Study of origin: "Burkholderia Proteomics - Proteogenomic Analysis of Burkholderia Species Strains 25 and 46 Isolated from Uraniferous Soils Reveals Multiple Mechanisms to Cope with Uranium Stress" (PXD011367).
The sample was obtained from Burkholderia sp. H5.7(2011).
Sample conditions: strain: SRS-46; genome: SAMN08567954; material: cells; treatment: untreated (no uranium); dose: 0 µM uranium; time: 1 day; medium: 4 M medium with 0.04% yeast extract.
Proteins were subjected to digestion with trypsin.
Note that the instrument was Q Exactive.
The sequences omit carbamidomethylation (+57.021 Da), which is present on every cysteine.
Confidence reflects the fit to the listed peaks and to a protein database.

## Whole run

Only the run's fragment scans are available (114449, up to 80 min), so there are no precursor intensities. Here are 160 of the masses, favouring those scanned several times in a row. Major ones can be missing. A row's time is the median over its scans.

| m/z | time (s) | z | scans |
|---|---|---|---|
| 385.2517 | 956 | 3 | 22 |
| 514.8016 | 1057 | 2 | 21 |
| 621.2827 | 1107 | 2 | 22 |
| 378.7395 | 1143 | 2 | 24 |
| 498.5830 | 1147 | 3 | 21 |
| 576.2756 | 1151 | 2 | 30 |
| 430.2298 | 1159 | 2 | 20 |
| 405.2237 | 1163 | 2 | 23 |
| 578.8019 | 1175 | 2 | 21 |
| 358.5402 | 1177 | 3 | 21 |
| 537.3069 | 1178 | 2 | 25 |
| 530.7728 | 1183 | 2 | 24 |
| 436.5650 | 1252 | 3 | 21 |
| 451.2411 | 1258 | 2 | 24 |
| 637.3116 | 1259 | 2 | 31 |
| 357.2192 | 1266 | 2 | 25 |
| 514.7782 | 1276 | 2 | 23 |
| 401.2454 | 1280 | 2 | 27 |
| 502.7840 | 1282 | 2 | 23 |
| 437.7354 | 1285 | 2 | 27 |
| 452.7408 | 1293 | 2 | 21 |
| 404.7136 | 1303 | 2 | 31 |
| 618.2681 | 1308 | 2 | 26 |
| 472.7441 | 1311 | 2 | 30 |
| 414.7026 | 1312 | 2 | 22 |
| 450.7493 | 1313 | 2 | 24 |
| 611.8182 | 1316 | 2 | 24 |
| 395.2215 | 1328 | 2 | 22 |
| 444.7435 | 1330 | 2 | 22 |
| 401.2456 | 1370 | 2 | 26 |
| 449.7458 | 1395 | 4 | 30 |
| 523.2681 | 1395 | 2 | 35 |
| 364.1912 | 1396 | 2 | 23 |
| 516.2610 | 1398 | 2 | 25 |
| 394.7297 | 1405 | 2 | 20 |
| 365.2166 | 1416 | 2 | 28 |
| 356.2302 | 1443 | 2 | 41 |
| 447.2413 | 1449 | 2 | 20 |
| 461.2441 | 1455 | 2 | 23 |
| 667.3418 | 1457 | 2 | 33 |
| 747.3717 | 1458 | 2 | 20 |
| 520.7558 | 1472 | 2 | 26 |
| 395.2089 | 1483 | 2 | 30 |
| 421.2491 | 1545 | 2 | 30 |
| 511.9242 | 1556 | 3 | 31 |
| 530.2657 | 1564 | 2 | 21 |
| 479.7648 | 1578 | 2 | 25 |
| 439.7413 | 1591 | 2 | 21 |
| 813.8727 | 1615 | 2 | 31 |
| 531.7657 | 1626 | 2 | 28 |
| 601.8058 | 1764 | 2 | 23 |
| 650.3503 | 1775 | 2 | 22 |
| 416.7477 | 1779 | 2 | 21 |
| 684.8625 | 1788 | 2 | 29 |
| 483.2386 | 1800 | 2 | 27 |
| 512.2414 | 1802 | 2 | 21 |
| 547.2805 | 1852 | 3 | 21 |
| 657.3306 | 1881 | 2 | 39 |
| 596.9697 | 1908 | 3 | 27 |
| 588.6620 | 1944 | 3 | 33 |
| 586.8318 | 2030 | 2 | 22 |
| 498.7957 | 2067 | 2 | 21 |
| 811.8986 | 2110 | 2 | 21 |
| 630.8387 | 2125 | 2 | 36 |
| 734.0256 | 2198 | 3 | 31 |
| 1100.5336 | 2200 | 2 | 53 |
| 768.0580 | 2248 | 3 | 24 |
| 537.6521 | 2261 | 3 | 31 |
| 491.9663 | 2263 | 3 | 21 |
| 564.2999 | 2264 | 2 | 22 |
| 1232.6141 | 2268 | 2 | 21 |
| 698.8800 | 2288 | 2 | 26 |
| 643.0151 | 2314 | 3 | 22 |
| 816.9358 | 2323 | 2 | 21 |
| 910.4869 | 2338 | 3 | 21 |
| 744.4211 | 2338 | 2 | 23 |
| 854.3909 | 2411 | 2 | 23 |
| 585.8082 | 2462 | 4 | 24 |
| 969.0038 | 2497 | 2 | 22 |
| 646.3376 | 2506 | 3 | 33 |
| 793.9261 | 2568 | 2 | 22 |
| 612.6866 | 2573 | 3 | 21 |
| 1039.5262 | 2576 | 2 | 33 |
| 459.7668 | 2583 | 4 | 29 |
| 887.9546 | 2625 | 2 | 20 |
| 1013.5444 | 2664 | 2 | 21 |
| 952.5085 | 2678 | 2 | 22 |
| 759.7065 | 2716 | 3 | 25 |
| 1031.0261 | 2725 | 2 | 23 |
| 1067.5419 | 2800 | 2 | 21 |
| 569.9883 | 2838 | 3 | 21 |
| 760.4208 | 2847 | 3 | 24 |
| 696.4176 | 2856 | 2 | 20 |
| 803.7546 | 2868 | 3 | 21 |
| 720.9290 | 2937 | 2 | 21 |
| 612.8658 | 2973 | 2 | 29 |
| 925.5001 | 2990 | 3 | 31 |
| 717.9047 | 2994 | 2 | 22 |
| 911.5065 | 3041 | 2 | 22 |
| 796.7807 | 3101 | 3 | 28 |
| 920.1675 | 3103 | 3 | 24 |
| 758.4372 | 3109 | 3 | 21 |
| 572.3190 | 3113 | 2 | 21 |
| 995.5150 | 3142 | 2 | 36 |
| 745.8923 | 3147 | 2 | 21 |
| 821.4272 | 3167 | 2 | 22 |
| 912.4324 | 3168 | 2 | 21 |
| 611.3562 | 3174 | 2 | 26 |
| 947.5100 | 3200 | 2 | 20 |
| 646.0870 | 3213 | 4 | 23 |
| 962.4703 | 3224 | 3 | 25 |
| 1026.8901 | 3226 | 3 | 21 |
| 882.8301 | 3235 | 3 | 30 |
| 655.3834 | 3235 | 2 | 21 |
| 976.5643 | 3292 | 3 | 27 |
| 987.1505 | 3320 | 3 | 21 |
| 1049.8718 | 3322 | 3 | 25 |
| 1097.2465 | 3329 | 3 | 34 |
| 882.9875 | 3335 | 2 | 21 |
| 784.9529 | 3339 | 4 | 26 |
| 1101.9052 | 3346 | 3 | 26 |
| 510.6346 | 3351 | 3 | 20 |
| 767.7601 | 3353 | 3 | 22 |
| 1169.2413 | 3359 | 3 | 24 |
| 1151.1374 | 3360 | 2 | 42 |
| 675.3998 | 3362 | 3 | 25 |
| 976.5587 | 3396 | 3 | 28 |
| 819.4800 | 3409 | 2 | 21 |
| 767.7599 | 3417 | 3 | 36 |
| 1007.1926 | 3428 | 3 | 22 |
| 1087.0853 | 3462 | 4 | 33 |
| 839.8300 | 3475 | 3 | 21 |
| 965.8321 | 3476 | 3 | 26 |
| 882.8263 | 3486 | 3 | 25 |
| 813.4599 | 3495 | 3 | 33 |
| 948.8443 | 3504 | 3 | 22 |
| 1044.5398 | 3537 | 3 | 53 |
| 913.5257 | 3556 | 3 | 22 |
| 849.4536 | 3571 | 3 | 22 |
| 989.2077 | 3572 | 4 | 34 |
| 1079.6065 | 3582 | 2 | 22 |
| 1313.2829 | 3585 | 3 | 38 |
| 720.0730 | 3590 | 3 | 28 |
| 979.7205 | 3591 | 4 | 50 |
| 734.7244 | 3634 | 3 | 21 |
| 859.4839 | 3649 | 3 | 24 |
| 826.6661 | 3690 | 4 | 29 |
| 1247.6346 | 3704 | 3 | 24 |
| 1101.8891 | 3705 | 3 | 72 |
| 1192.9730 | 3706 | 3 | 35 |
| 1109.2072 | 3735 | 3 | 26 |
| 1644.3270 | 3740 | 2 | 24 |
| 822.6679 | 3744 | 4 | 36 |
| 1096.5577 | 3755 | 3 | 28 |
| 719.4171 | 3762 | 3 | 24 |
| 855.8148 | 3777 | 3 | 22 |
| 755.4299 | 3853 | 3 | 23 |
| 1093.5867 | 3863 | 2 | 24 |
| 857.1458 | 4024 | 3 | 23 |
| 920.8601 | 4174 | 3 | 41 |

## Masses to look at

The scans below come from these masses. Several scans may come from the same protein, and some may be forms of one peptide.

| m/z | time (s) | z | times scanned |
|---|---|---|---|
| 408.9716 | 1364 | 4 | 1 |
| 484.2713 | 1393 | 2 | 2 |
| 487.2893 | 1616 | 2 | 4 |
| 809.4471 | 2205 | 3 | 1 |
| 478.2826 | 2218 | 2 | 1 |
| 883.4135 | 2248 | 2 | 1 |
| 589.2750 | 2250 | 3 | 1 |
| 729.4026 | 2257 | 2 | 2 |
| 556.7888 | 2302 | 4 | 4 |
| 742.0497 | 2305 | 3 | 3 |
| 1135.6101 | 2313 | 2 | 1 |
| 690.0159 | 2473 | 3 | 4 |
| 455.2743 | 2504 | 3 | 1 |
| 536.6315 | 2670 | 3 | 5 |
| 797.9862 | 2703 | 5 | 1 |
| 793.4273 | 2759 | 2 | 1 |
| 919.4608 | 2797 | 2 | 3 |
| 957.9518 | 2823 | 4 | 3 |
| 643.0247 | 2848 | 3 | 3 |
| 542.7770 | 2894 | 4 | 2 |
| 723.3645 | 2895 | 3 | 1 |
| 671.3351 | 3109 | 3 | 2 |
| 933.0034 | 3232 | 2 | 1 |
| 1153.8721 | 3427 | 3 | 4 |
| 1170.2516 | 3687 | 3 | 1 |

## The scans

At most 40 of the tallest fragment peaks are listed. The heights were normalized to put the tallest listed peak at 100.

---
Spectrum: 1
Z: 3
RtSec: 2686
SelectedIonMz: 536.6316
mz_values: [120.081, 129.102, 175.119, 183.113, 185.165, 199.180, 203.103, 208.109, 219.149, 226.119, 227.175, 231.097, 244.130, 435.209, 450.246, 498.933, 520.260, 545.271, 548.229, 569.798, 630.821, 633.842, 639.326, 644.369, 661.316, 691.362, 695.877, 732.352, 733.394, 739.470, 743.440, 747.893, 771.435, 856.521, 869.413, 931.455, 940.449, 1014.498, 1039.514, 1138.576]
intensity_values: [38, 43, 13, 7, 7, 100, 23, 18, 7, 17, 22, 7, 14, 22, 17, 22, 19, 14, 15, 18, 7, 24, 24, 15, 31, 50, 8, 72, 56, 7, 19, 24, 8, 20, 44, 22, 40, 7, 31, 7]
Call: LLDKVVAHAIERD(+14.02)D 30%; else LLDKVVAHAIERDD(+14.02) 30%; else LLDKVVAHAIE(+14.02)RDD 15%; else LLDKVVAHAIER(+14.02)DD 15%
Protein: MarR family transcriptional regulator (DPR02_15185, A0AAQ0FDF8, Burkholderia cepacia)
Assignments, assuming the first: 199.180 [a2] | 227.175 [b2] | 244.130 [internal DK] | 435.209 [y7^2+] | 498.933 [y13^3+] | 520.260 [y9^2+] | 548.229 [y4] | 569.798 [y10^2+] | 633.842 [y11^2+] | 661.316 [y5] | 691.362 [y12^2+] | 732.352 [y6] | 739.470 [b7] | 747.893 [y13^2+] | 869.413 [y7] | 940.449 [y8] | 1039.514 [y9] | 1138.576 [y10]

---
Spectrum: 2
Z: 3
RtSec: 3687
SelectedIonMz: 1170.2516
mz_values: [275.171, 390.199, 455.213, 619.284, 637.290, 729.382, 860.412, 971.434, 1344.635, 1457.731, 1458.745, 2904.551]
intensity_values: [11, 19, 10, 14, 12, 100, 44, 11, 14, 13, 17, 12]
Call: VLSANGFYDFVTPFYQTVIDLQQMPLEDQK as its M+2 isotope 45%; else VLSAN(+0.98)GFYDFVTPFYQTVIDLQQMPLEDQK as its M+1 isotope 15%
Protein: a variant or close relative of Peptidase S1 (BGV66_17875, A0ABD6Q1T4, Burkholderia ubonensis), if the peptide is right
Assignments, assuming the first: 275.171 [y2] | 390.199 [y3] | 455.213 [internal PLED] | 729.382 [y6] | 860.412 [y7] | 971.434 [y8-NH3] | 1344.635 [y11] | 1457.731 [y12] | 1458.745 [y12 isotope]

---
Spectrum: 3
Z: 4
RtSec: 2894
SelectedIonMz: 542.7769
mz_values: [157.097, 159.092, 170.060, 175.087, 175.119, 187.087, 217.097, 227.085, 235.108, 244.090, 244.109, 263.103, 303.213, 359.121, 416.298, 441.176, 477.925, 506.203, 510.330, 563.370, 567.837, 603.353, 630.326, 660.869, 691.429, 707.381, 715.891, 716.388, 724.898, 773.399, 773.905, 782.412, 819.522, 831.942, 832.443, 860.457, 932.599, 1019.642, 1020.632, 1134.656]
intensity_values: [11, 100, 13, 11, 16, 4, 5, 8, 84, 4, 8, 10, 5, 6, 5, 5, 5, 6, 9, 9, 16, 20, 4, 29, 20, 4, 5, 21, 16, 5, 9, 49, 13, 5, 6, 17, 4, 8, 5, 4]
Call: DFWGVDQDADSLKQFIKR 99%
Protein: Peptidase S1 (BGV66_17875, A0ABD6Q1T4, Burkholderia ubonensis) (or a close relative)
Assignments: 157.097 [internal GV] | 159.092 [W immonium] | 175.119 [y1] | 235.108 [a2] | 244.109 [internal WG] | 263.103 [b2] | 303.213 [y2] | 359.121 [internal DQD] | 416.298 [y3] | 506.203 [b4] | 510.330 [y8^2+] | 563.370 [y4] | 567.837 [y9^2+] | 603.353 [y10^2+] | 660.869 [y11^2+] | 691.429 [y5] | 715.891 [y12-H2O^2+] | 716.388 [y12-NH3^2+] | 724.898 [y12^2+] | 773.399 [y13-H2O^2+] | 773.905 [y13-NH3^2+] | 782.412 [y13^2+] | 819.522 [y6] | 831.942 [y14^2+] | 832.443 [y14^2+ isotope] | 860.457 [y15^2+] | 932.599 [y7] | 1019.642 [y8] | 1134.656 [y9]

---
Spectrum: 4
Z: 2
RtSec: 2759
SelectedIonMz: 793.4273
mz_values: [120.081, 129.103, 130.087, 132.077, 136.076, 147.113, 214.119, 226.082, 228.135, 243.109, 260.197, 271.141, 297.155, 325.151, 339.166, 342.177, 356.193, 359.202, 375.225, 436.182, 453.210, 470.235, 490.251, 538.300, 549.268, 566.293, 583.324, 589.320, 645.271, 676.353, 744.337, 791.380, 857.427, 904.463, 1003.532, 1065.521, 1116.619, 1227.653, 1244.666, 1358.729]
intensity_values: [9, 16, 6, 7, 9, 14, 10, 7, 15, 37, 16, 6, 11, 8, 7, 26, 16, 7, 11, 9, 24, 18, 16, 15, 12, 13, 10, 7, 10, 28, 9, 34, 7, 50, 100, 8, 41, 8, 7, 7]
Call: AGVNQIVIDSVDDLK 99%
Protein: Aldehyde dehydrogenase (WJ53_02855, A0AB73G1T3, Burkholderia ubonensis)
Assignments: 129.103 [y1-H2O] | 130.087 [y1-NH3] | 147.113 [y1] | 214.119 [internal VN] | 228.135 [b3] | 243.109 [internal NQ] | 260.197 [y2] | 271.141 [internal GVN] | 325.151 [b4-NH3] | 342.177 [b4] | 356.193 [internal NQI] | 375.225 [y3] | 453.210 [b5-NH3] | 470.235 [b5] | 490.251 [y4] | 566.293 [b6-NH3] | 583.324 [b6] | 589.320 [y5] | 676.353 [y6] | 791.380 [y7] | 904.463 [y8] | 1003.532 [y9] | 1116.619 [y10] | 1227.653 [y11-NH3] | 1244.666 [y11] | 1358.729 [y12]

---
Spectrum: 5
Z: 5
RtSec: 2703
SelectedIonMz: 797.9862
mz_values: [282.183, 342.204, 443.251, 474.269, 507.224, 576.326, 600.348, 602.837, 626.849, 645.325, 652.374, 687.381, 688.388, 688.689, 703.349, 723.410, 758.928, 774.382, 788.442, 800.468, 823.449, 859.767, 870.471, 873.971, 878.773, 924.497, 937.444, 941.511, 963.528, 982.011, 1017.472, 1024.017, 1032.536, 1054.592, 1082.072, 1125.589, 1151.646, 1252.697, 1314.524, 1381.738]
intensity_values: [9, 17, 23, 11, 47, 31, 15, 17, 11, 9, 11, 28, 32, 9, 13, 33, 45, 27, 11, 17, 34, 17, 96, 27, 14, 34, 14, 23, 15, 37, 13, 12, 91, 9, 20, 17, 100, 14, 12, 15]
Call: DQPFFDPVAYGNGPDDSVTDTTEAAAVTHHAVTIGGRR as its M+1 isotope 65%; else DQPFFDPVAYGN(+0.98)GPDDSVTDTTEAAAVTHHAVTIGGRR 25%
Protein: Peptidase S1 (BGV66_17875, A0ABD6Q1T4, Burkholderia ubonensis)
Assignments, assuming the first: 507.224 [internal PFFD] | 602.837 [y11^2+] | 652.374 [y12^2+] | 688.689 [y20^3+] | 703.349 [internal PFFDPV] | 723.410 [y14^2+] | 758.928 [y15^2+] | 823.449 [y16^2+] | 859.767 [y25^3+] | 873.971 [y17^2+] | 878.773 [y26^3+] | 924.497 [y18^2+] | 982.011 [y19^2+] | 1017.472 [b9] | 1024.017 [y20-NH3^2+] | 1032.536 [y20^2+] | 1082.072 [y21^2+] | 1125.589 [y22^2+]

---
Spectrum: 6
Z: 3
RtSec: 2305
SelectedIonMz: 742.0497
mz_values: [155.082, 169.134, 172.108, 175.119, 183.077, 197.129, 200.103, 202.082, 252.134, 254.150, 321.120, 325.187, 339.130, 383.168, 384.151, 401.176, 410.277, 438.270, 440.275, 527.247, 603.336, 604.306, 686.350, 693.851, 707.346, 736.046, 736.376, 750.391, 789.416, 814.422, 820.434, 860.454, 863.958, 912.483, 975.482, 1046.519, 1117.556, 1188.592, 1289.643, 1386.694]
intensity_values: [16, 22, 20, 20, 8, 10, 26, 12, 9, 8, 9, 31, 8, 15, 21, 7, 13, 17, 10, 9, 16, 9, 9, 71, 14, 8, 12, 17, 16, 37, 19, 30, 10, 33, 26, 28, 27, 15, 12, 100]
Call: QAGN(+0.98)PVGVLPTAAADAWYHKR as its M+1 isotope 85%
Protein: a variant or close relative of Peptidase S1 (BGV66_17875, A0ABD6Q1T4, Burkholderia ubonensis)
Assignments: 169.134 [internal PV-CO] | 172.108 [a2] | 175.119 [y1] | 183.077 [b2-NH3] | 197.129 [internal PV] | 200.103 [b2] | 254.150 [internal PVG] | 440.275 [y3] | 527.247 [internal PTAAAD] | 603.336 [y4] | 693.851 [y12^2+] | 736.046 [p-NH3^3+] | 736.376 [p-NH3^3+ isotope] | 750.391 [y13^2+] | 789.416 [y5] | 860.454 [y6] | 975.482 [y7] | 1046.519 [y8] | 1117.556 [y9] | 1188.592 [y10] | 1289.643 [y11] | 1386.694 [y12]

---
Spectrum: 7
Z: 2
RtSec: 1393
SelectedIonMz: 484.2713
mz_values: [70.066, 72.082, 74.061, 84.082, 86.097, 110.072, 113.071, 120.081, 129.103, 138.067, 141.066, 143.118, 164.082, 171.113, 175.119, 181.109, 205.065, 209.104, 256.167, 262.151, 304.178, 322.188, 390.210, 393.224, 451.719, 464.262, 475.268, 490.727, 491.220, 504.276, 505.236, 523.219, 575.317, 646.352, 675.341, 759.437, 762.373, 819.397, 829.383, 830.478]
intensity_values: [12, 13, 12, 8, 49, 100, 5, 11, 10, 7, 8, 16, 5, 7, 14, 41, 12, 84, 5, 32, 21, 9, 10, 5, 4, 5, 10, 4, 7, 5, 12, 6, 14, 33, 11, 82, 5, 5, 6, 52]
Call: HALAAIESR 99%
Protein: Aldehyde dehydrogenase (WJ53_02855, A0AB73G1T3, Burkholderia ubonensis)
Assignments: 86.097 [L/I immonium] | 110.072 [H immonium] | 175.119 [y1] | 181.109 [a2] | 209.104 [b2] | 256.167 [internal ALA] | 262.151 [y2] | 304.178 [b3-H2O] | 322.188 [b3] | 393.224 [b4] | 464.262 [b5] | 475.268 [p-H2O^2+] | 504.276 [y4] | 575.317 [y5] | 646.352 [y6] | 759.437 [y7] | 830.478 [y8]

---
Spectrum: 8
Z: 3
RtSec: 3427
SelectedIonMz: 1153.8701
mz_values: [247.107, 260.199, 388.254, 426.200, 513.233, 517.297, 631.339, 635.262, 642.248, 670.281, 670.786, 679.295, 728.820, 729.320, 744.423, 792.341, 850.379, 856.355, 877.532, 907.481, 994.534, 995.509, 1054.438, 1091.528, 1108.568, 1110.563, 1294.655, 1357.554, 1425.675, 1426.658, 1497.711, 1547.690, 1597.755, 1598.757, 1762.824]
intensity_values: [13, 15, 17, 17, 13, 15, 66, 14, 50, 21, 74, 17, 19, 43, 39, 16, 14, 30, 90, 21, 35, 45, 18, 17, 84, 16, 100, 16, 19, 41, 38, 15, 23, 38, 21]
Call: VDPNSGGNDPTMTAVSGVYTAMWNSYLNEQLK 99%
Protein: a variant or close relative of Peptidase S1 (BGV66_17875, A0ABD6Q1T4, Burkholderia ubonensis)
Assignments: 260.199 [y2] | 388.254 [y3] | 426.200 [b4] | 513.233 [b5] | 517.297 [y4] | 631.339 [y5] | 744.423 [y6] | 856.355 [b9] | 907.481 [y7] | 994.534 [y8] | 1054.438 [b11] | 1091.528 [y9-NH3] | 1108.568 [y9] | 1294.655 [y10] | 1357.554 [b14] | 1425.675 [y11] | 1597.755 [y13] | 1598.757 [y13 isotope]

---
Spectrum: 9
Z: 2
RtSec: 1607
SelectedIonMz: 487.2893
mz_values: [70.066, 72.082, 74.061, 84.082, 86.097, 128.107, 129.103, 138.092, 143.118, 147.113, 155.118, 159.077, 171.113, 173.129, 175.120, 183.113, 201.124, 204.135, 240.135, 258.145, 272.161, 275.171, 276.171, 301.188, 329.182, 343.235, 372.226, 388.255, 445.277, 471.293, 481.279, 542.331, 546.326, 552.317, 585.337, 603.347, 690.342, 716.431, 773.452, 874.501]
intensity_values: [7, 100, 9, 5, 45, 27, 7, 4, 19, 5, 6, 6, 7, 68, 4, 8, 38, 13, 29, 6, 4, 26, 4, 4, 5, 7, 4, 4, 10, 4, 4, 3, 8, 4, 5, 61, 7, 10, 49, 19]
Call: VTGIGTGIAGK 99%
Protein: a variant or close relative of Peptidase S1 (BGV66_17875, A0ABD6Q1T4, Burkholderia ubonensis)
Assignments: 72.082 [V immonium] | 74.061 [T immonium] | 84.082 [K-NH3 immonium] | 86.097 [L/I immonium] | 129.103 [y1-H2O] | 143.118 [internal GI-CO] | 147.113 [y1] | 159.077 [internal TG] | 171.113 [internal GI] | 173.129 [a2] | 183.113 [b2-H2O] | 201.124 [b2] | 204.135 [y2] | 240.135 [b3-H2O] | 258.145 [b3] | 272.161 [internal TGI] | 275.171 [y3] | 329.182 [internal TGIG] | 388.255 [y4] | 445.277 [y5] | 546.326 [y6] | 585.337 [y7-H2O] | 603.347 [y7] | 716.431 [y8] | 773.452 [y9] | 874.501 [y10]

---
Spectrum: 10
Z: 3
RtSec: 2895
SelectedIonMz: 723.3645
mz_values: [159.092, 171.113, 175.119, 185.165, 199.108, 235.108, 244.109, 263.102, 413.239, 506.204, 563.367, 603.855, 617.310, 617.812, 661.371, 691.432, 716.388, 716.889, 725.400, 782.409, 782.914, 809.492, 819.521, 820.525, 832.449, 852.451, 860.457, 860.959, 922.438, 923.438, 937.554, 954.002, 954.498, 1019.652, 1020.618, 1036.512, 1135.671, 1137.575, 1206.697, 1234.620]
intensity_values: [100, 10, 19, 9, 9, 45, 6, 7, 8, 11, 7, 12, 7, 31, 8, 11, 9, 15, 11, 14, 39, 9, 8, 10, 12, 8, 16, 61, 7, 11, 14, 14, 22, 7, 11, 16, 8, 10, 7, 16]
Same neutral mass as scan 3, at another charge and at about the same time. Recurring here: scan 3's b2, b4, y1, y4, y5, y6, y13^2+ and y15^2+.
Call: DFWGVDQDADSLKQFIKR 99%
Protein: Peptidase S1 (BGV66_17875, A0ABD6Q1T4, Burkholderia ubonensis) (or a close relative)
Assignments: 159.092 [W immonium] | 175.119 [y1] | 235.108 [a2] | 263.102 [b2] | 506.204 [b4] | 563.367 [y4] | 691.432 [y5] | 716.388 [y12-NH3^2+] | 716.889 [y12-NH3^2+ isotope] | 782.409 [y13^2+] | 819.521 [y6] | 860.457 [y15^2+]

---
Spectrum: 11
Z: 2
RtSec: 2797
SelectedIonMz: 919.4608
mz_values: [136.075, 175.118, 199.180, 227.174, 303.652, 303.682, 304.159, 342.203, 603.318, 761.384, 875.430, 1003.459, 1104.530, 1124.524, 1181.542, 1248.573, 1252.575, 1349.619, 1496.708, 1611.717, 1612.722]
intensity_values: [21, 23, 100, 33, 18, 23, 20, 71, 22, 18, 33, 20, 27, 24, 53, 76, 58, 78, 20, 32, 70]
Call: LIDFTGSTQNGTWLER 99%
Protein: Aldehyde dehydrogenase (WJ53_02855, A0AB73G1T3, Burkholderia ubonensis)
Assignments: 175.118 [y1] | 199.180 [a2] | 227.174 [b2] | 304.159 [y2] | 342.203 [b3] | 603.318 [y4] | 761.384 [y6] | 875.430 [y7] | 1104.530 [y9] | 1248.573 [y11] | 1349.619 [y12] | 1496.708 [y13] | 1611.717 [y14]

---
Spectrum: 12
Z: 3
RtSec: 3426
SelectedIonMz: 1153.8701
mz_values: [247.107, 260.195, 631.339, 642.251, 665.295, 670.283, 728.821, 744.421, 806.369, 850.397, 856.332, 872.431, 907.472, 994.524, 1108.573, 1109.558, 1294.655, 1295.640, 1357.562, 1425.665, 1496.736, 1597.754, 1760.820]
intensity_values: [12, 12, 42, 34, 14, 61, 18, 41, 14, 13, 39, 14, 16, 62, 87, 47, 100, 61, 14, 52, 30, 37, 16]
The same precursor as scan 8 and at about the same time. The peaks in common include that scan's y5, y6, y7, y8, y9, y10, y11 and y13.
Call: VDPNSGGNDPTMTAVSGVYTAMWNSYLNEQLK 90%
Protein: a variant or close relative of Peptidase S1 (BGV66_17875, A0ABD6Q1T4, Burkholderia ubonensis)
Assignments: 260.195 [y2] | 631.339 [y5] | 744.421 [y6] | 856.332 [b9] | 907.472 [y7] | 994.524 [y8] | 1108.573 [y9] | 1294.655 [y10] | 1357.562 [b14] | 1425.665 [y11] | 1496.736 [y12] | 1597.754 [y13] | 1760.820 [y14]

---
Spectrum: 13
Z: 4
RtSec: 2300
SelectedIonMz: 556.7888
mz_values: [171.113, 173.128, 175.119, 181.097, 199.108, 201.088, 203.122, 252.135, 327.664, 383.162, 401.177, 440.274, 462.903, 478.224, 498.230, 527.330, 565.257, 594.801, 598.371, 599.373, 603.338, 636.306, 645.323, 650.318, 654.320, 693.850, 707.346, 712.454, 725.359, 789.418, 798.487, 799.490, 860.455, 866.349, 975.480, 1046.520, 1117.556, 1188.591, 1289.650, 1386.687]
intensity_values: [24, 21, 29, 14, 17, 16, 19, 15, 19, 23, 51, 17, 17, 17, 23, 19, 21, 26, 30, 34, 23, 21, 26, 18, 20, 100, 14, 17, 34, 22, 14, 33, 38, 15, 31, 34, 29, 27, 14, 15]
Call: QAGN(+0.98)PVGVLPTAAADAWYHKR as its M+1 isotope 45%; else Q(+0.98)AGNPVGVLPTAAADAWYHKR as its M+1 isotope 40%
Protein: a variant or close relative of Peptidase S1 (BGV66_17875, A0ABD6Q1T4, Burkholderia ubonensis)
Assignments, assuming the first: 171.113 [internal PT-CO] | 175.119 [y1] | 181.097 [internal PT-H2O] | 199.108 [internal PT] | 440.274 [y3] | 462.903 [y12^3+] | 594.801 [y10^2+] | 603.338 [y4] | 645.323 [y11^2+] | 693.850 [y12^2+] | 789.418 [y5] | 860.455 [y6] | 975.480 [y7] | 1046.520 [y8] | 1117.556 [y9] | 1188.591 [y10] | 1289.650 [y11] | 1386.687 [y12]

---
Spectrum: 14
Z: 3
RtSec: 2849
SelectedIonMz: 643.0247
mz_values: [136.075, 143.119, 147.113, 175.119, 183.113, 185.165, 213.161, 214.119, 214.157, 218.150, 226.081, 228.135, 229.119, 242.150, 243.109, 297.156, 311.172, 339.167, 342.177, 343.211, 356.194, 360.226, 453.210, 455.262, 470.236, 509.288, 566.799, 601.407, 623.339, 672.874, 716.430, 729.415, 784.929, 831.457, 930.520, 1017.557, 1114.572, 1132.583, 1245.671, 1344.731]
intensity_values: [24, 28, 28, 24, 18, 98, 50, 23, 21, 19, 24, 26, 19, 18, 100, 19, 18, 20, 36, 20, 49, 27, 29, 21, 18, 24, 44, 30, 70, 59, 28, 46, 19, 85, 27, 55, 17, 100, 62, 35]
Compared with scan 4, this peptide measures about 341.21 Da heavier. Shared peaks include that scan's b3, b4, b5 and y1. Shifted by that mass: that scan's y2 to 601.407 (y6 here), y3 to 716.430 (y7 here), y4 to 831.457 (y8 here), y5 to 930.520 (y9 here), y6 to 1017.557 (y10 here).
Call: AGVNQIVIDSVDDLKAAAK 99%
Protein: Aldehyde dehydrogenase (WJ53_02855, A0AB73G1T3, Burkholderia ubonensis)
Assignments: 147.113 [y1] | 185.165 [internal IV-CO] | 213.161 [internal IV] | 214.119 [internal VN] | 214.157 [internal QI-CO] | 218.150 [y2] | 228.135 [b3] | 229.119 [internal ID] | 242.150 [internal QI] | 243.109 [internal NQ] | 342.177 [b4] | 356.194 [internal NQI] | 360.226 [y4] | 453.210 [b5-NH3] | 455.262 [internal VNQI] | 470.236 [b5] | 509.288 [y10^2+] | 566.799 [y11^2+] | 601.407 [y6] | 623.339 [y12^2+] | 672.874 [y13^2+] | 716.430 [y7] | 729.415 [y14^2+] | 784.929 [y15-NH3^2+] | 831.457 [y8] | 930.520 [y9] | 1017.557 [y10] | 1114.572 [y11-H2O] | 1132.583 [y11] | 1245.671 [y12] | 1344.731 [y13]

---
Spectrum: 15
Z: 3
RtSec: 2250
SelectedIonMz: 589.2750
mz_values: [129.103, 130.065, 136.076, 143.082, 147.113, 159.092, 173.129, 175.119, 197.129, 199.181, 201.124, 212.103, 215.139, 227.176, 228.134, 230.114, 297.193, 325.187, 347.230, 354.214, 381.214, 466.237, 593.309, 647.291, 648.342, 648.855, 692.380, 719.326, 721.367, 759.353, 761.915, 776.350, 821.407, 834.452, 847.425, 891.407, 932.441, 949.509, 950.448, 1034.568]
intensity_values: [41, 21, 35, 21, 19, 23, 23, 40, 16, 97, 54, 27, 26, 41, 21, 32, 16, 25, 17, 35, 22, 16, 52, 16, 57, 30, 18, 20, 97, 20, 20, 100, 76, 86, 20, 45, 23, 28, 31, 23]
Call: NRDFWGVDQDADSLK 90%
Protein: Peptidase S1 (BGV66_17875, A0ABD6Q1T4, Burkholderia ubonensis) (or a close relative)
Assignments: 129.103 [y1-H2O] | 147.113 [y1] | 159.092 [W immonium] | 347.230 [y3] | 719.326 [b5] | 759.353 [y7-NH3] | 776.350 [b6] | 891.407 [y8]

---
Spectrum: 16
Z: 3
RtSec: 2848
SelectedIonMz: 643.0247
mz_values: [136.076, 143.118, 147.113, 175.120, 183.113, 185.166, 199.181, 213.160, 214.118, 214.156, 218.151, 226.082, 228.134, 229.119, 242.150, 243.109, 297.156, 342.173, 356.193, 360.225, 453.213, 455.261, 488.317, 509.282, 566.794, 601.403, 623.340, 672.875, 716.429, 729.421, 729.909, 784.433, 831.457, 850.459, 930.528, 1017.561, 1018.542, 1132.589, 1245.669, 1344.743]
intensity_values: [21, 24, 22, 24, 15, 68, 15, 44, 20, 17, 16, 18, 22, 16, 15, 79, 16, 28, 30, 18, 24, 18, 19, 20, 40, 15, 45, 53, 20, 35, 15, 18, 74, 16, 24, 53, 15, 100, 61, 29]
Same precursor as scan 14 and at about the same time. Shared peaks include scan 14's y10^2+, y11, y11^2+, y12, y12^2+, y13, y13^2+ and y14^2+.
Call: AGVNQIVIDSVDDLKAAAK 99%
Protein: Aldehyde dehydrogenase (WJ53_02855, A0AB73G1T3, Burkholderia ubonensis)
Assignments: 147.113 [y1] | 185.166 [internal IV-CO] | 213.160 [internal IV] | 214.118 [internal VN] | 214.156 [internal QI-CO] | 218.151 [y2] | 228.134 [b3] | 229.119 [internal ID] | 242.150 [internal QI] | 243.109 [internal NQ] | 342.173 [b4] | 356.193 [internal NQI] | 360.225 [y4] | 453.213 [b5-NH3] | 455.261 [internal VNQI] | 488.317 [y5] | 509.282 [y10^2+] | 566.794 [y11^2+] | 601.403 [y6] | 623.340 [y12^2+] | 672.875 [y13^2+] | 716.429 [y7] | 729.421 [y14^2+] | 784.433 [b15^2+] | 831.457 [y8] | 850.459 [y16^2+] | 930.528 [y9] | 1017.561 [y10] | 1132.589 [y11] | 1245.669 [y12] | 1344.743 [y13]

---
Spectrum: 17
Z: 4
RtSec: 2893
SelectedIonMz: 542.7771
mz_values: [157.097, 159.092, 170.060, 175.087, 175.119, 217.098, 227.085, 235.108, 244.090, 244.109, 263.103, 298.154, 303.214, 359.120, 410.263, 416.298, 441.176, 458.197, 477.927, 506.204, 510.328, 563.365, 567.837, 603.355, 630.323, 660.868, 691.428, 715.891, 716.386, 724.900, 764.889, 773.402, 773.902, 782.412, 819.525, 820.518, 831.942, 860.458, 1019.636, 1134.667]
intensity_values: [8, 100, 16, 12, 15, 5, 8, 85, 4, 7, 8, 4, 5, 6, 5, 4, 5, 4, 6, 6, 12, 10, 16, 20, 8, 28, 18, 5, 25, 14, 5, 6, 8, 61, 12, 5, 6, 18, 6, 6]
Same precursor as scan 3 and at about the same time. Shared peaks include that scan's y9, y9^2+, y10^2+, y11^2+, y12^2+, y13^2+, y14^2+ and y15^2+.
Call: DFWGVDQDADSLKQFIKR 99%
Protein: Peptidase S1 (BGV66_17875, A0ABD6Q1T4, Burkholderia ubonensis) (or a close relative)
Assignments: 157.097 [internal GV] | 159.092 [W immonium] | 175.119 [y1] | 235.108 [a2] | 244.109 [internal WG] | 263.103 [b2] | 303.214 [y2] | 359.120 [internal DQD] | 410.263 [y6^2+] | 416.298 [y3] | 506.204 [b4] | 510.328 [y8^2+] | 563.365 [y4] | 567.837 [y9^2+] | 603.355 [y10^2+] | 660.868 [y11^2+] | 691.428 [y5] | 715.891 [y12-H2O^2+] | 716.386 [y12-NH3^2+] | 724.900 [y12^2+] | 773.402 [y13-H2O^2+] | 773.902 [y13-NH3^2+] | 782.412 [y13^2+] | 819.525 [y6] | 831.942 [y14^2+] | 860.458 [y15^2+] | 1019.636 [y8] | 1134.667 [y9]

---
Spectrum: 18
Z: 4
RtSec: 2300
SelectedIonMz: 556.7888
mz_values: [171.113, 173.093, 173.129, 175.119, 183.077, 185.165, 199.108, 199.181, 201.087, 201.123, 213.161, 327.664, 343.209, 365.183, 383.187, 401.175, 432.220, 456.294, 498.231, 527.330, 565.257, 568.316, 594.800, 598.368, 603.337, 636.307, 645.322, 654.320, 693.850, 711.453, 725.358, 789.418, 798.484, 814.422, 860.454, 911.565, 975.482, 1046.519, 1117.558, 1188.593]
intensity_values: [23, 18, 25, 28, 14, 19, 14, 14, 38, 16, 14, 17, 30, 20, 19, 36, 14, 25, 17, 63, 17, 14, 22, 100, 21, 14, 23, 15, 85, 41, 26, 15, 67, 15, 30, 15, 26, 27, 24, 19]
Call: Q(+0.98)AGNPVGVLPTAAADAWYHKR as its M+1 isotope 45%; else QAGN(+0.98)PVGVLPTAAADAWYHKR as its M+1 isotope 40%
Protein: a variant or close relative of Peptidase S1 (BGV66_17875, A0ABD6Q1T4, Burkholderia ubonensis)
Assignments, assuming the first: 173.093 [a2] | 175.119 [y1] | 183.077 [b2-H2O] | 201.087 [b2] | 594.800 [y10^2+] | 603.337 [y4] | 645.322 [y11^2+] | 693.850 [y12^2+] | 789.418 [y5] | 860.454 [y6] | 975.482 [y7] | 1046.519 [y8] | 1117.558 [y9] | 1188.593 [y10]

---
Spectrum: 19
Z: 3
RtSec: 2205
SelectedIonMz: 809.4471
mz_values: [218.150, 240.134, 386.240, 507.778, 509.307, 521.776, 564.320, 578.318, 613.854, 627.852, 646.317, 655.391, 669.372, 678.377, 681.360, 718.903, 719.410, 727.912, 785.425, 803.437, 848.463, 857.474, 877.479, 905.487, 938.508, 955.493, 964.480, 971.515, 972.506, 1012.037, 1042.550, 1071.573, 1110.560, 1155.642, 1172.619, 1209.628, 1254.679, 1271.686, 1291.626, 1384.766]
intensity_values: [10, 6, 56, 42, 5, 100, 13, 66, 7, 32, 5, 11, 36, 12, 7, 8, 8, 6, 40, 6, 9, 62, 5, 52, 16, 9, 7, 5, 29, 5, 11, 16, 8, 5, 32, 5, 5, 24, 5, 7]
Call: RIAYTATAGHLVTVDPSSSLPAAK 99%
Protein: a variant or close relative of Peptidase S1 (BGV66_17875, A0ABD6Q1T4, Burkholderia ubonensis)
Assignments: 218.150 [y2] | 240.134 [internal PAA] | 386.240 [y4] | 521.776 [b10^2+] | 578.318 [b11^2+] | 627.852 [b12^2+] | 669.372 [b13-H2O^2+] | 678.377 [b13^2+] | 718.903 [b14-H2O^2+] | 719.410 [b14-H2O^2+ isotope] | 727.912 [b14^2+] | 785.425 [b15^2+] | 803.437 [p-H2O^3+] | 848.463 [b8] | 857.474 [y9] | 905.487 [b9] | 955.493 [b19-H2O^2+] | 972.506 [y10] | 1012.037 [b20-H2O^2+] | 1042.550 [b10] | 1071.573 [y11] | 1172.619 [y12] | 1271.686 [y13] | 1384.766 [y14]

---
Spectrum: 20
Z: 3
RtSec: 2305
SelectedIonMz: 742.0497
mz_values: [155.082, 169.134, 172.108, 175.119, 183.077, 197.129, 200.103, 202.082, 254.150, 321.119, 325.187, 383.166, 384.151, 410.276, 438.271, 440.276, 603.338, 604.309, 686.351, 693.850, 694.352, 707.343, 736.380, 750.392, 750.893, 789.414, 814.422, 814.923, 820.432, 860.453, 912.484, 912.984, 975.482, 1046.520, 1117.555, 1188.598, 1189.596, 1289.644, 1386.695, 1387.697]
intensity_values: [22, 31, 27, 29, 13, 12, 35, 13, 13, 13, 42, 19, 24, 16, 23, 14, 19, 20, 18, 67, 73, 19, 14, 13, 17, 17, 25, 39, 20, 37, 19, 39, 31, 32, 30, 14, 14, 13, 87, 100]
Call: QAGN(+0.98)PVGVLPTAAADAWYHKR as its M+1 isotope 85%
Protein: a variant or close relative of Peptidase S1 (BGV66_17875, A0ABD6Q1T4, Burkholderia ubonensis)
Assignments: 169.134 [internal PV-CO] | 172.108 [a2] | 175.119 [y1] | 183.077 [b2-NH3] | 197.129 [internal PV] | 200.103 [b2] | 254.150 [internal PVG] | 440.276 [y3] | 603.338 [y4] | 693.850 [y12^2+] | 694.352 [y12^2+ isotope] | 707.343 [b8-NH3] | 750.392 [y13^2+] | 750.893 [y13^2+ isotope] | 789.414 [y5] | 860.453 [y6] | 975.482 [y7] | 1046.520 [y8] | 1117.555 [y9] | 1188.598 [y10] | 1189.596 [y10 isotope] | 1289.644 [y11] | 1386.695 [y12] | 1387.697 [y12 isotope]

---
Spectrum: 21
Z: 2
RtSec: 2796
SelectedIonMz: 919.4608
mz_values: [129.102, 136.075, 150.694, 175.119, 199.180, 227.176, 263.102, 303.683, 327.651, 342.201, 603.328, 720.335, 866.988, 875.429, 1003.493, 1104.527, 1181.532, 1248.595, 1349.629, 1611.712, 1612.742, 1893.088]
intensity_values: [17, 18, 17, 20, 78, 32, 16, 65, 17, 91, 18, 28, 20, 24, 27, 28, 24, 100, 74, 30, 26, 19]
The same precursor as scan 11 and at about the same time. Shared peaks include that scan's b3, y1, y4, y7, y9, y11, y12 and y14.
Call: LIDFTGSTQNGTWLER 99%
Protein: Aldehyde dehydrogenase (WJ53_02855, A0AB73G1T3, Burkholderia ubonensis)
Assignments: 175.119 [y1] | 199.180 [a2] | 227.176 [b2] | 263.102 [internal DF] | 342.201 [b3] | 603.328 [y4] | 875.429 [y7] | 1003.493 [y8] | 1104.527 [y9] | 1248.595 [y11] | 1349.629 [y12] | 1611.712 [y14]

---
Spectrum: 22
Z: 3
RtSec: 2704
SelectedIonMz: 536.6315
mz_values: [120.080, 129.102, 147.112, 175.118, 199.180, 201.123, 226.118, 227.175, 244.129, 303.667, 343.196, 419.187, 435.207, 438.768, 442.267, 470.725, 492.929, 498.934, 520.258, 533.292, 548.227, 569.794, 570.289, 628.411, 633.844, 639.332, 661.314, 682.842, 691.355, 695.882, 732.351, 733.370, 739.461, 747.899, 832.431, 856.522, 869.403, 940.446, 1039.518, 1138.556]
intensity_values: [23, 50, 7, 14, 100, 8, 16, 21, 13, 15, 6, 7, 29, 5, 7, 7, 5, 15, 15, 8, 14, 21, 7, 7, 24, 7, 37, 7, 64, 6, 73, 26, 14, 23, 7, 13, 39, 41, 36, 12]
Call: LLDKVVAHAIERD(+14.02)D 35%; else LLDKVVAHAIERDD(+14.02) 35%; else LLDKVVAHAIER(+14.02)DD 15%
Protein: MarR family transcriptional regulator (DPR02_15185, A0AAQ0FDF8, Burkholderia cepacia)
Assignments, assuming the first: 199.180 [a2] | 227.175 [b2] | 244.129 [internal DK] | 343.196 [internal DKV] | 419.187 [y3] | 435.207 [y7^2+] | 438.768 [b8^2+] | 442.267 [internal DKVV] | 470.725 [y8^2+] | 498.934 [y13^3+] | 520.258 [y9^2+] | 548.227 [y4] | 569.794 [y10^2+] | 633.844 [y11^2+] | 661.314 [y5] | 682.842 [y12-NH3^2+] | 691.355 [y12^2+] | 732.351 [y6] | 739.461 [b7] | 747.899 [y13^2+] | 869.403 [y7] | 940.446 [y8] | 1039.518 [y9]

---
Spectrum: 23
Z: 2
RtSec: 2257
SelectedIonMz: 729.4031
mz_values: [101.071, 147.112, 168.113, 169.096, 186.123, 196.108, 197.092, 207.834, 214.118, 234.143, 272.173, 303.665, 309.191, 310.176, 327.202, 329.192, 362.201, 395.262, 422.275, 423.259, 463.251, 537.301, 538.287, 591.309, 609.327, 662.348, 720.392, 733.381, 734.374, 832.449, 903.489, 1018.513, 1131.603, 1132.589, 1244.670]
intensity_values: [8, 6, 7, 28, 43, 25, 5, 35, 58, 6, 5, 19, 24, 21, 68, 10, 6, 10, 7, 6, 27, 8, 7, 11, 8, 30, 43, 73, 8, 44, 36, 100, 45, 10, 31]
Call: no confident match

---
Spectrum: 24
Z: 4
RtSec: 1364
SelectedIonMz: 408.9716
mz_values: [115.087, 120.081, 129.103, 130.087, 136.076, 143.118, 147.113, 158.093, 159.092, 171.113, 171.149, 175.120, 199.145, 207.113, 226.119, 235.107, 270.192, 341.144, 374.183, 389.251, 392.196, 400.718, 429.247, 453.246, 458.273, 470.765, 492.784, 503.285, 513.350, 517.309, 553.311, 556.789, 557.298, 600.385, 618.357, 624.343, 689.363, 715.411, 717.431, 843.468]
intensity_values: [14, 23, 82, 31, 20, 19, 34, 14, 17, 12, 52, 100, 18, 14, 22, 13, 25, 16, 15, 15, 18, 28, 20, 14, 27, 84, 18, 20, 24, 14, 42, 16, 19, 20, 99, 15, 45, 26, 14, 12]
Call: RIPADAHWEKPQGK 90%
Protein: Aldehyde dehydrogenase (WJ53_02855, A0AB73G1T3, Burkholderia ubonensis)
Assignments: 129.103 [y1-H2O] | 130.087 [y1-NH3] | 147.113 [y1] | 159.092 [W immonium] | 175.120 [b3-H2O^2+] | 270.192 [b2] | 429.247 [y4] | 553.311 [b5] | 624.343 [b6]

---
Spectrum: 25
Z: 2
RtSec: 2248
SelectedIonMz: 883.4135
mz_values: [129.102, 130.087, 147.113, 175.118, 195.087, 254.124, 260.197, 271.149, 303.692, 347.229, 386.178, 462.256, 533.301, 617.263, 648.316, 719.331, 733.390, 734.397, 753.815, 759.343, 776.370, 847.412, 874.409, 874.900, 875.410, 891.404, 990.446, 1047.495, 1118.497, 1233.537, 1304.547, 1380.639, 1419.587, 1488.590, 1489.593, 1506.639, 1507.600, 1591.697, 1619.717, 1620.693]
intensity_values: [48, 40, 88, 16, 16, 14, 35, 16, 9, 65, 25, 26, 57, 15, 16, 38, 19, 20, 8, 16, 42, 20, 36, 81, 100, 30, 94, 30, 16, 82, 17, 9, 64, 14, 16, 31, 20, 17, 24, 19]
The same neutral mass as scan 15, at another charge and at about the same time. Recurring here: scan 15's b5, y1, y3 and y8.
Call: NRDFWGVDQDADSLK 99%
Protein: Peptidase S1 (BGV66_17875, A0ABD6Q1T4, Burkholderia ubonensis) (or a close relative)
Assignments: 129.102 [y1-H2O] | 130.087 [y1-NH3] | 147.113 [y1] | 254.124 [b2-NH3] | 260.197 [y2] | 271.149 [b2] | 347.229 [y3] | 386.178 [b3] | 462.256 [y4] | 533.301 [y5] | 617.263 [b10^2+] | 648.316 [y6] | 719.331 [b5] | 753.815 [b13^2+] | 759.343 [y7-NH3] | 776.370 [y7] | 874.409 [p-H2O^2+] | 874.900 [p-NH3^2+] | 875.410 [b7] | 891.404 [y8] | 990.446 [b8] | 1047.495 [y10] | 1118.497 [b9] | 1233.537 [b10] | 1304.547 [b11] | 1380.639 [y12] | 1419.587 [b12] | 1488.590 [b13-H2O] | 1489.593 [b13-NH3] | 1506.639 [b13] | 1619.717 [b14]

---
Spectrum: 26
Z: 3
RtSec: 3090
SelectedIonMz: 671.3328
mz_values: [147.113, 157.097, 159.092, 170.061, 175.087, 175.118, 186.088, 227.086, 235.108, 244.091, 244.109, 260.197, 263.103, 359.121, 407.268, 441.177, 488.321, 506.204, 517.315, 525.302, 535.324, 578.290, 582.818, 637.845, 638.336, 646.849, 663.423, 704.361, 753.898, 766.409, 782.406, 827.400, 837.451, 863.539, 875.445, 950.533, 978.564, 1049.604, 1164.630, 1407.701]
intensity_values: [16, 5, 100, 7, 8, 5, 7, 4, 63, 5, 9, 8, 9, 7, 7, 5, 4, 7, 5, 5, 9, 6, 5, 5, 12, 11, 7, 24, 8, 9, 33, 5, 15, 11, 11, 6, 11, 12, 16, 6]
Compared with scan 10, this peptide measures about 156.10 Da lighter. Shared peaks include scan 10's b2 and b4. Moved by the same mass, divided by the ion's charge: scan 10's y4 to 407.268 (y3 here), y5 to 535.324 (y4 here), y6 to 663.423 (y5 here), y13^2+ to 704.361 (y12^2+ here), y15^2+ to 782.406 (y14^2+ here).
Call: DFWGVDQDADSLKQFIK 99%
Protein: Peptidase S1 (BGV66_17875, A0ABD6Q1T4, Burkholderia ubonensis) (or a close relative)
Assignments: 147.113 [y1] | 157.097 [internal GV] | 159.092 [W immonium] | 235.108 [a2] | 244.091 [internal DQ] | 244.109 [internal WG] | 260.197 [y2] | 263.103 [b2] | 359.121 [internal DQD] | 407.268 [y3] | 506.204 [b4] | 517.315 [y4-H2O] | 525.302 [y9^2+] | 535.324 [y4] | 582.818 [y10^2+] | 637.845 [y11-H2O^2+] | 638.336 [y11-NH3^2+] | 646.849 [y11^2+] | 663.423 [y5] | 704.361 [y12^2+] | 753.898 [y13^2+] | 782.406 [y14^2+] | 863.539 [y7] | 875.445 [y15^2+] | 978.564 [y8] | 1049.604 [y9] | 1164.630 [y10] | 1407.701 [y12]

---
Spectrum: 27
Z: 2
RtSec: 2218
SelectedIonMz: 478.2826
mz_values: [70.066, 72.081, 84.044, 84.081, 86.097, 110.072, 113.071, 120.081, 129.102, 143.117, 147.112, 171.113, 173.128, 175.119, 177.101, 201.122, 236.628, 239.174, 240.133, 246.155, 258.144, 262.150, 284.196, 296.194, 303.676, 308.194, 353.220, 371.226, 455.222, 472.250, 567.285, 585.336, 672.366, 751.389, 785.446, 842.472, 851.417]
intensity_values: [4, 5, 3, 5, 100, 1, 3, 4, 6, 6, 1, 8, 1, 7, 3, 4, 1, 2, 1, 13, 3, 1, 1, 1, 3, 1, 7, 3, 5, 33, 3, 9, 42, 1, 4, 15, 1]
Call: LGISLPEAR 99%
Protein: a variant or close relative of MarR family transcriptional regulator (DPR02_15185, A0AAQ0FDF8, Burkholderia cepacia)
Assignments: 70.066 [P immonium] | 84.044 [E-H2O immonium] | 86.097 [L/I immonium] | 143.117 [a2] | 171.113 [b2] | 173.128 [internal IS-CO] | 175.119 [y1] | 201.122 [internal IS] | 236.628 [y4^2+] | 240.133 [internal GIS-H2O] | 246.155 [y2] | 258.144 [internal GIS] | 284.196 [b3] | 353.220 [b4-H2O] | 371.226 [b4] | 455.222 [y4-NH3] | 472.250 [y4] | 585.336 [y5] | 672.366 [y6] | 785.446 [y7] | 842.472 [y8]

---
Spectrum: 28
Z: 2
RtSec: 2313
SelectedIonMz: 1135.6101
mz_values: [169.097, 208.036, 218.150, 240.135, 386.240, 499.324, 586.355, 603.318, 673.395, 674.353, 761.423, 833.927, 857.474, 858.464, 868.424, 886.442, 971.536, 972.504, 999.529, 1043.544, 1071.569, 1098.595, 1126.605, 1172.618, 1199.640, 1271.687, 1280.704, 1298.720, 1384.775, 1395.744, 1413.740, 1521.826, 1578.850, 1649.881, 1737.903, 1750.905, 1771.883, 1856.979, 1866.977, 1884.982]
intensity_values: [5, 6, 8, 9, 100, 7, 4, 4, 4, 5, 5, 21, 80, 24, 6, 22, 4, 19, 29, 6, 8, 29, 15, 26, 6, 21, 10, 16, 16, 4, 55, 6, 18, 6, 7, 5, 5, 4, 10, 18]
Relative to scan 19, this peptide measures about 156.11 Da lighter. The peaks in common include scan 19's y2, y4, y9, y10, y11, y12, y13 and y14. Moved by the same mass: scan 19's b10 to 886.442 (b9 here).
Call: IAYTATAGHLVTVDPSSSLPAAK 99%
Protein: a variant or close relative of Peptidase S1 (BGV66_17875, A0ABD6Q1T4, Burkholderia ubonensis)
Assignments: 169.097 [internal PA] | 218.150 [y2] | 240.135 [internal PAA] | 386.240 [y4] | 499.324 [y5] | 586.355 [y6] | 603.318 [b6-H2O] | 673.395 [y7] | 674.353 [b7-H2O] | 761.423 [y15^2+] | 833.927 [b17-H2O^2+] | 857.474 [y9] | 868.424 [b9-H2O] | 886.442 [b9] | 971.536 [a10] | 972.504 [y10] | 999.529 [b10] | 1043.544 [y21^2+] | 1071.569 [y11] | 1098.595 [b11] | 1126.605 [p-H2O^2+] | 1172.618 [y12] | 1199.640 [b12] | 1271.687 [y13] | 1280.704 [b13-H2O] | 1298.720 [b13] | 1384.775 [y14] | 1413.740 [b14] | 1521.826 [y15] | 1578.850 [y16] | 1649.881 [y17] | 1771.883 [b18] | 1856.979 [a19] | 1866.977 [b19-H2O] | 1884.982 [b19]

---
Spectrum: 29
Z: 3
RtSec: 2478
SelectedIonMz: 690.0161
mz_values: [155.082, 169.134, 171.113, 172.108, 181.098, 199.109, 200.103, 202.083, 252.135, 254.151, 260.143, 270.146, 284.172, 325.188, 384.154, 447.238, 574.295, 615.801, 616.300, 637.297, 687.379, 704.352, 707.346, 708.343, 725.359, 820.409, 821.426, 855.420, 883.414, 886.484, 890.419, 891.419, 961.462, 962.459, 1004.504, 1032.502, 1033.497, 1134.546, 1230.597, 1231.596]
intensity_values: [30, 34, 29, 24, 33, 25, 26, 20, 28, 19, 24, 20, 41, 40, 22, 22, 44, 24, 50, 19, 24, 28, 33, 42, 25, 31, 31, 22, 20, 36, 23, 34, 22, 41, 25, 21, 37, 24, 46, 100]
Call: QAGN(+0.98)PVGVLPTAAADAWYHK as its M+1 isotope 85%
Protein: a variant or close relative of Peptidase S1 (BGV66_17875, A0ABD6Q1T4, Burkholderia ubonensis)
Assignments: 172.108 [a2] | 200.103 [b2] | 252.135 [internal PTA-H2O] | 254.151 [internal PVG] | 270.146 [internal PTA] | 284.172 [y2] | 447.238 [y3] | 615.801 [y11^2+] | 616.300 [y11^2+ isotope] | 704.352 [y5] | 707.346 [b8-NH3] | 890.419 [y7] | 891.419 [y7 isotope] | 961.462 [y8] | 962.459 [y8 isotope] | 1032.502 [y9] | 1033.497 [y9 isotope] | 1230.597 [y11] | 1231.596 [y11 isotope]

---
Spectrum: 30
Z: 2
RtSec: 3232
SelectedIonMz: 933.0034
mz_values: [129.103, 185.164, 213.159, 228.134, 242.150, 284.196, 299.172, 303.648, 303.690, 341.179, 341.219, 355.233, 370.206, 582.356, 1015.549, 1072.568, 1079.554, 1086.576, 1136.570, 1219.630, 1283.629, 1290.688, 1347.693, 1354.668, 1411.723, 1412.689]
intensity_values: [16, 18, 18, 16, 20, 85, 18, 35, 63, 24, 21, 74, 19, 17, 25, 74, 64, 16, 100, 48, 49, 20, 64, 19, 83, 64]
Call: no reliable match

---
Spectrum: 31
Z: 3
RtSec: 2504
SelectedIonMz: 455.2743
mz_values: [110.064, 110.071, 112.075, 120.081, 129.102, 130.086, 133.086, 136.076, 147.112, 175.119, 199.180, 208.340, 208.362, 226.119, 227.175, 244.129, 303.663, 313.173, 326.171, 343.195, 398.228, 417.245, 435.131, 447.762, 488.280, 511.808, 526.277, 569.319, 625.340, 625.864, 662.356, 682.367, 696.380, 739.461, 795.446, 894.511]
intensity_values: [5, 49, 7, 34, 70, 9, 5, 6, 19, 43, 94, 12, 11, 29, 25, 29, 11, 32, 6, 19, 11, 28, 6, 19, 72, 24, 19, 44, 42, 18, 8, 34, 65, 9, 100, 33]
Call: LLDKVVAHAIER 99%
Protein: MarR family transcriptional regulator (DPR02_15185, A0AAQ0FDF8, Burkholderia cepacia)
Assignments: 110.071 [H immonium] | 175.119 [y1] | 199.180 [a2] | 227.175 [b2] | 244.129 [internal DK] | 313.173 [y5^2+] | 343.195 [internal DKV] | 398.228 [y7^2+] | 417.245 [y3] | 447.762 [y8^2+] | 488.280 [y4] | 511.808 [y9^2+] | 569.319 [y10^2+] | 625.340 [y5] | 625.864 [y11^2+] | 696.380 [y6] | 739.461 [b7] | 795.446 [y7] | 894.511 [y8]

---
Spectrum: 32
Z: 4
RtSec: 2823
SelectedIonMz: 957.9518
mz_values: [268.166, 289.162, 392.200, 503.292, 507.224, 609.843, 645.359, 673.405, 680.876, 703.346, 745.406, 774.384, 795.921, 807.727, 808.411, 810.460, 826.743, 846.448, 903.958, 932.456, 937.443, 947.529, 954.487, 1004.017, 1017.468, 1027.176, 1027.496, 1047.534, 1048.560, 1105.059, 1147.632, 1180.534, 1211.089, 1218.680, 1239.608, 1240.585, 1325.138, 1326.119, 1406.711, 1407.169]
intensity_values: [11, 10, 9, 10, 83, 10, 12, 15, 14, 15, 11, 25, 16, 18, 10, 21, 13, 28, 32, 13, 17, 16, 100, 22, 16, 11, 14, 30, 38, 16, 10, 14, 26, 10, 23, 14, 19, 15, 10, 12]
Call: DQPFFDPVAYGNGPDDSVTDTTEAAAVTHHAVTIGGR 99%
Protein: Peptidase S1 (BGV66_17875, A0ABD6Q1T4, Burkholderia ubonensis)
Assignments: 268.166 [internal PVA] | 289.162 [y3] | 392.200 [internal PFF] | 503.292 [y5] | 507.224 [internal PFFD] | 609.843 [y12^2+] | 645.359 [y13^2+] | 673.405 [y7] | 680.876 [y14^2+] | 703.346 [internal PFFDPV] | 745.406 [y15^2+] | 795.921 [y16^2+] | 807.727 [y24^3+] | 810.460 [y8] | 826.743 [y25^3+] | 846.448 [y17^2+] | 903.958 [y18^2+] | 947.529 [y9] | 954.487 [y19^2+] | 1004.017 [y20^2+] | 1017.468 [b9] | 1027.176 [y31^3+] | 1047.534 [y21^2+] | 1048.560 [y10] | 1105.059 [y22^2+] | 1147.632 [y11] | 1180.534 [b10] | 1211.089 [y24^2+] | 1218.680 [y12] | 1239.608 [y25^2+] | 1325.138 [y27^2+]

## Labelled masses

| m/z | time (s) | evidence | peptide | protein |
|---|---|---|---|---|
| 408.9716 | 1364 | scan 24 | RIPADAHWEKPQGK | Aldehyde dehydrogenase (A0AB73G1T3) |
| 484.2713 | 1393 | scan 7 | HALAAIESR | Aldehyde dehydrogenase (A0AB73G1T3) |
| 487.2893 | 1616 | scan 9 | VTGIGTGIAGK | a variant or close relative of Peptidase S1 (A0ABD6Q1T4) |
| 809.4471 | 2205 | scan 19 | RIAYTATAGHLVTVDPSSSLPAAK | a variant or close relative of Peptidase S1 (A0ABD6Q1T4) |
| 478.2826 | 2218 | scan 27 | LGISLPEAR | a variant or close relative of MarR family transcriptional regulator (A0AAQ0FDF8) |
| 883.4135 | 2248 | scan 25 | NRDFWGVDQDADSLK | Peptidase S1 (A0ABD6Q1T4) (or a close relative) |
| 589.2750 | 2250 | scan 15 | NRDFWGVDQDADSLK | Peptidase S1 (A0ABD6Q1T4) (or a close relative) |
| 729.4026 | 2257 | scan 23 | no label | - |
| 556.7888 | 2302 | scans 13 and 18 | QAGN(+0.98)PVGVLPTAAADAWYHKR as its M+1 isotope (uncertain) | a variant or close relative of Peptidase S1 (A0ABD6Q1T4) |
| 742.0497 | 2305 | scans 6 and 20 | QAGN(+0.98)PVGVLPTAAADAWYHKR as its M+1 isotope | a variant or close relative of Peptidase S1 (A0ABD6Q1T4) |
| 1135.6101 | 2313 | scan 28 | IAYTATAGHLVTVDPSSSLPAAK | a variant or close relative of Peptidase S1 (A0ABD6Q1T4) |
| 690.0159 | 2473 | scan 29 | QAGN(+0.98)PVGVLPTAAADAWYHK as its M+1 isotope | a variant or close relative of Peptidase S1 (A0ABD6Q1T4) |
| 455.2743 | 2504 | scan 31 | LLDKVVAHAIER | MarR family transcriptional regulator (A0AAQ0FDF8) |
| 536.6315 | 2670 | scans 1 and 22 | LLDKVVAHAIERD(+14.02)D (site uncertain) | MarR family transcriptional regulator (A0AAQ0FDF8) |
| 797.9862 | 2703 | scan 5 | DQPFFDPVAYGNGPDDSVTDTTEAAAVTHHAVTIGGRR as its M+1 isotope (uncertain) | Peptidase S1 (A0ABD6Q1T4) |
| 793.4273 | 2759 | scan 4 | AGVNQIVIDSVDDLK | Aldehyde dehydrogenase (A0AB73G1T3) |
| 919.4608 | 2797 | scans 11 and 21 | LIDFTGSTQNGTWLER | Aldehyde dehydrogenase (A0AB73G1T3) |
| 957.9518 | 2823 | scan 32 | DQPFFDPVAYGNGPDDSVTDTTEAAAVTHHAVTIGGR | Peptidase S1 (A0ABD6Q1T4) |
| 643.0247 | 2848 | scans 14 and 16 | AGVNQIVIDSVDDLKAAAK | Aldehyde dehydrogenase (A0AB73G1T3) |
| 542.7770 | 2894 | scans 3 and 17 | DFWGVDQDADSLKQFIKR | Peptidase S1 (A0ABD6Q1T4) (or a close relative) |
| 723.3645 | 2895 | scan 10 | DFWGVDQDADSLKQFIKR | Peptidase S1 (A0ABD6Q1T4) (or a close relative) |
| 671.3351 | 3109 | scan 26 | DFWGVDQDADSLKQFIK | Peptidase S1 (A0ABD6Q1T4) (or a close relative) |
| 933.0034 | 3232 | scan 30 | no label | - |
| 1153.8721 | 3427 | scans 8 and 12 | VDPNSGGNDPTMTAVSGVYTAMWNSYLNEQLK | a variant or close relative of Peptidase S1 (A0ABD6Q1T4) |
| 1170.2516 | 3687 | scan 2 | VLSANGFYDFVTPFYQTVIDLQQMPLEDQK as its M+2 isotope (only a guess) | a variant or close relative of Peptidase S1 (A0ABD6Q1T4), if the peptide is right |

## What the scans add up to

- Scans 1, 22, 27 and 31: 3 peptides of MarR family transcriptional regulator (DPR02_15185, A0AAQ0FDF8, Burkholderia cepacia) or of its close relatives.
- Scans 3, 5, 6, 8, 9, 10, 12, 13, 15, 17, 18, 19, 20, 25, 26, 28, 29 and 32: 11 peptides of Peptidase S1 (BGV66_17875, A0ABD6Q1T4, Burkholderia ubonensis) or of its close relatives. Scan 2 may belong here too.
- Scans 4, 7, 11, 14, 16, 21 and 24: 5 peptides of Aldehyde dehydrogenase (WJ53_02855, A0AB73G1T3, Burkholderia ubonensis). These scans cover residues 15-23, 169-182, 284-299 and 311-329 of its 568 residues.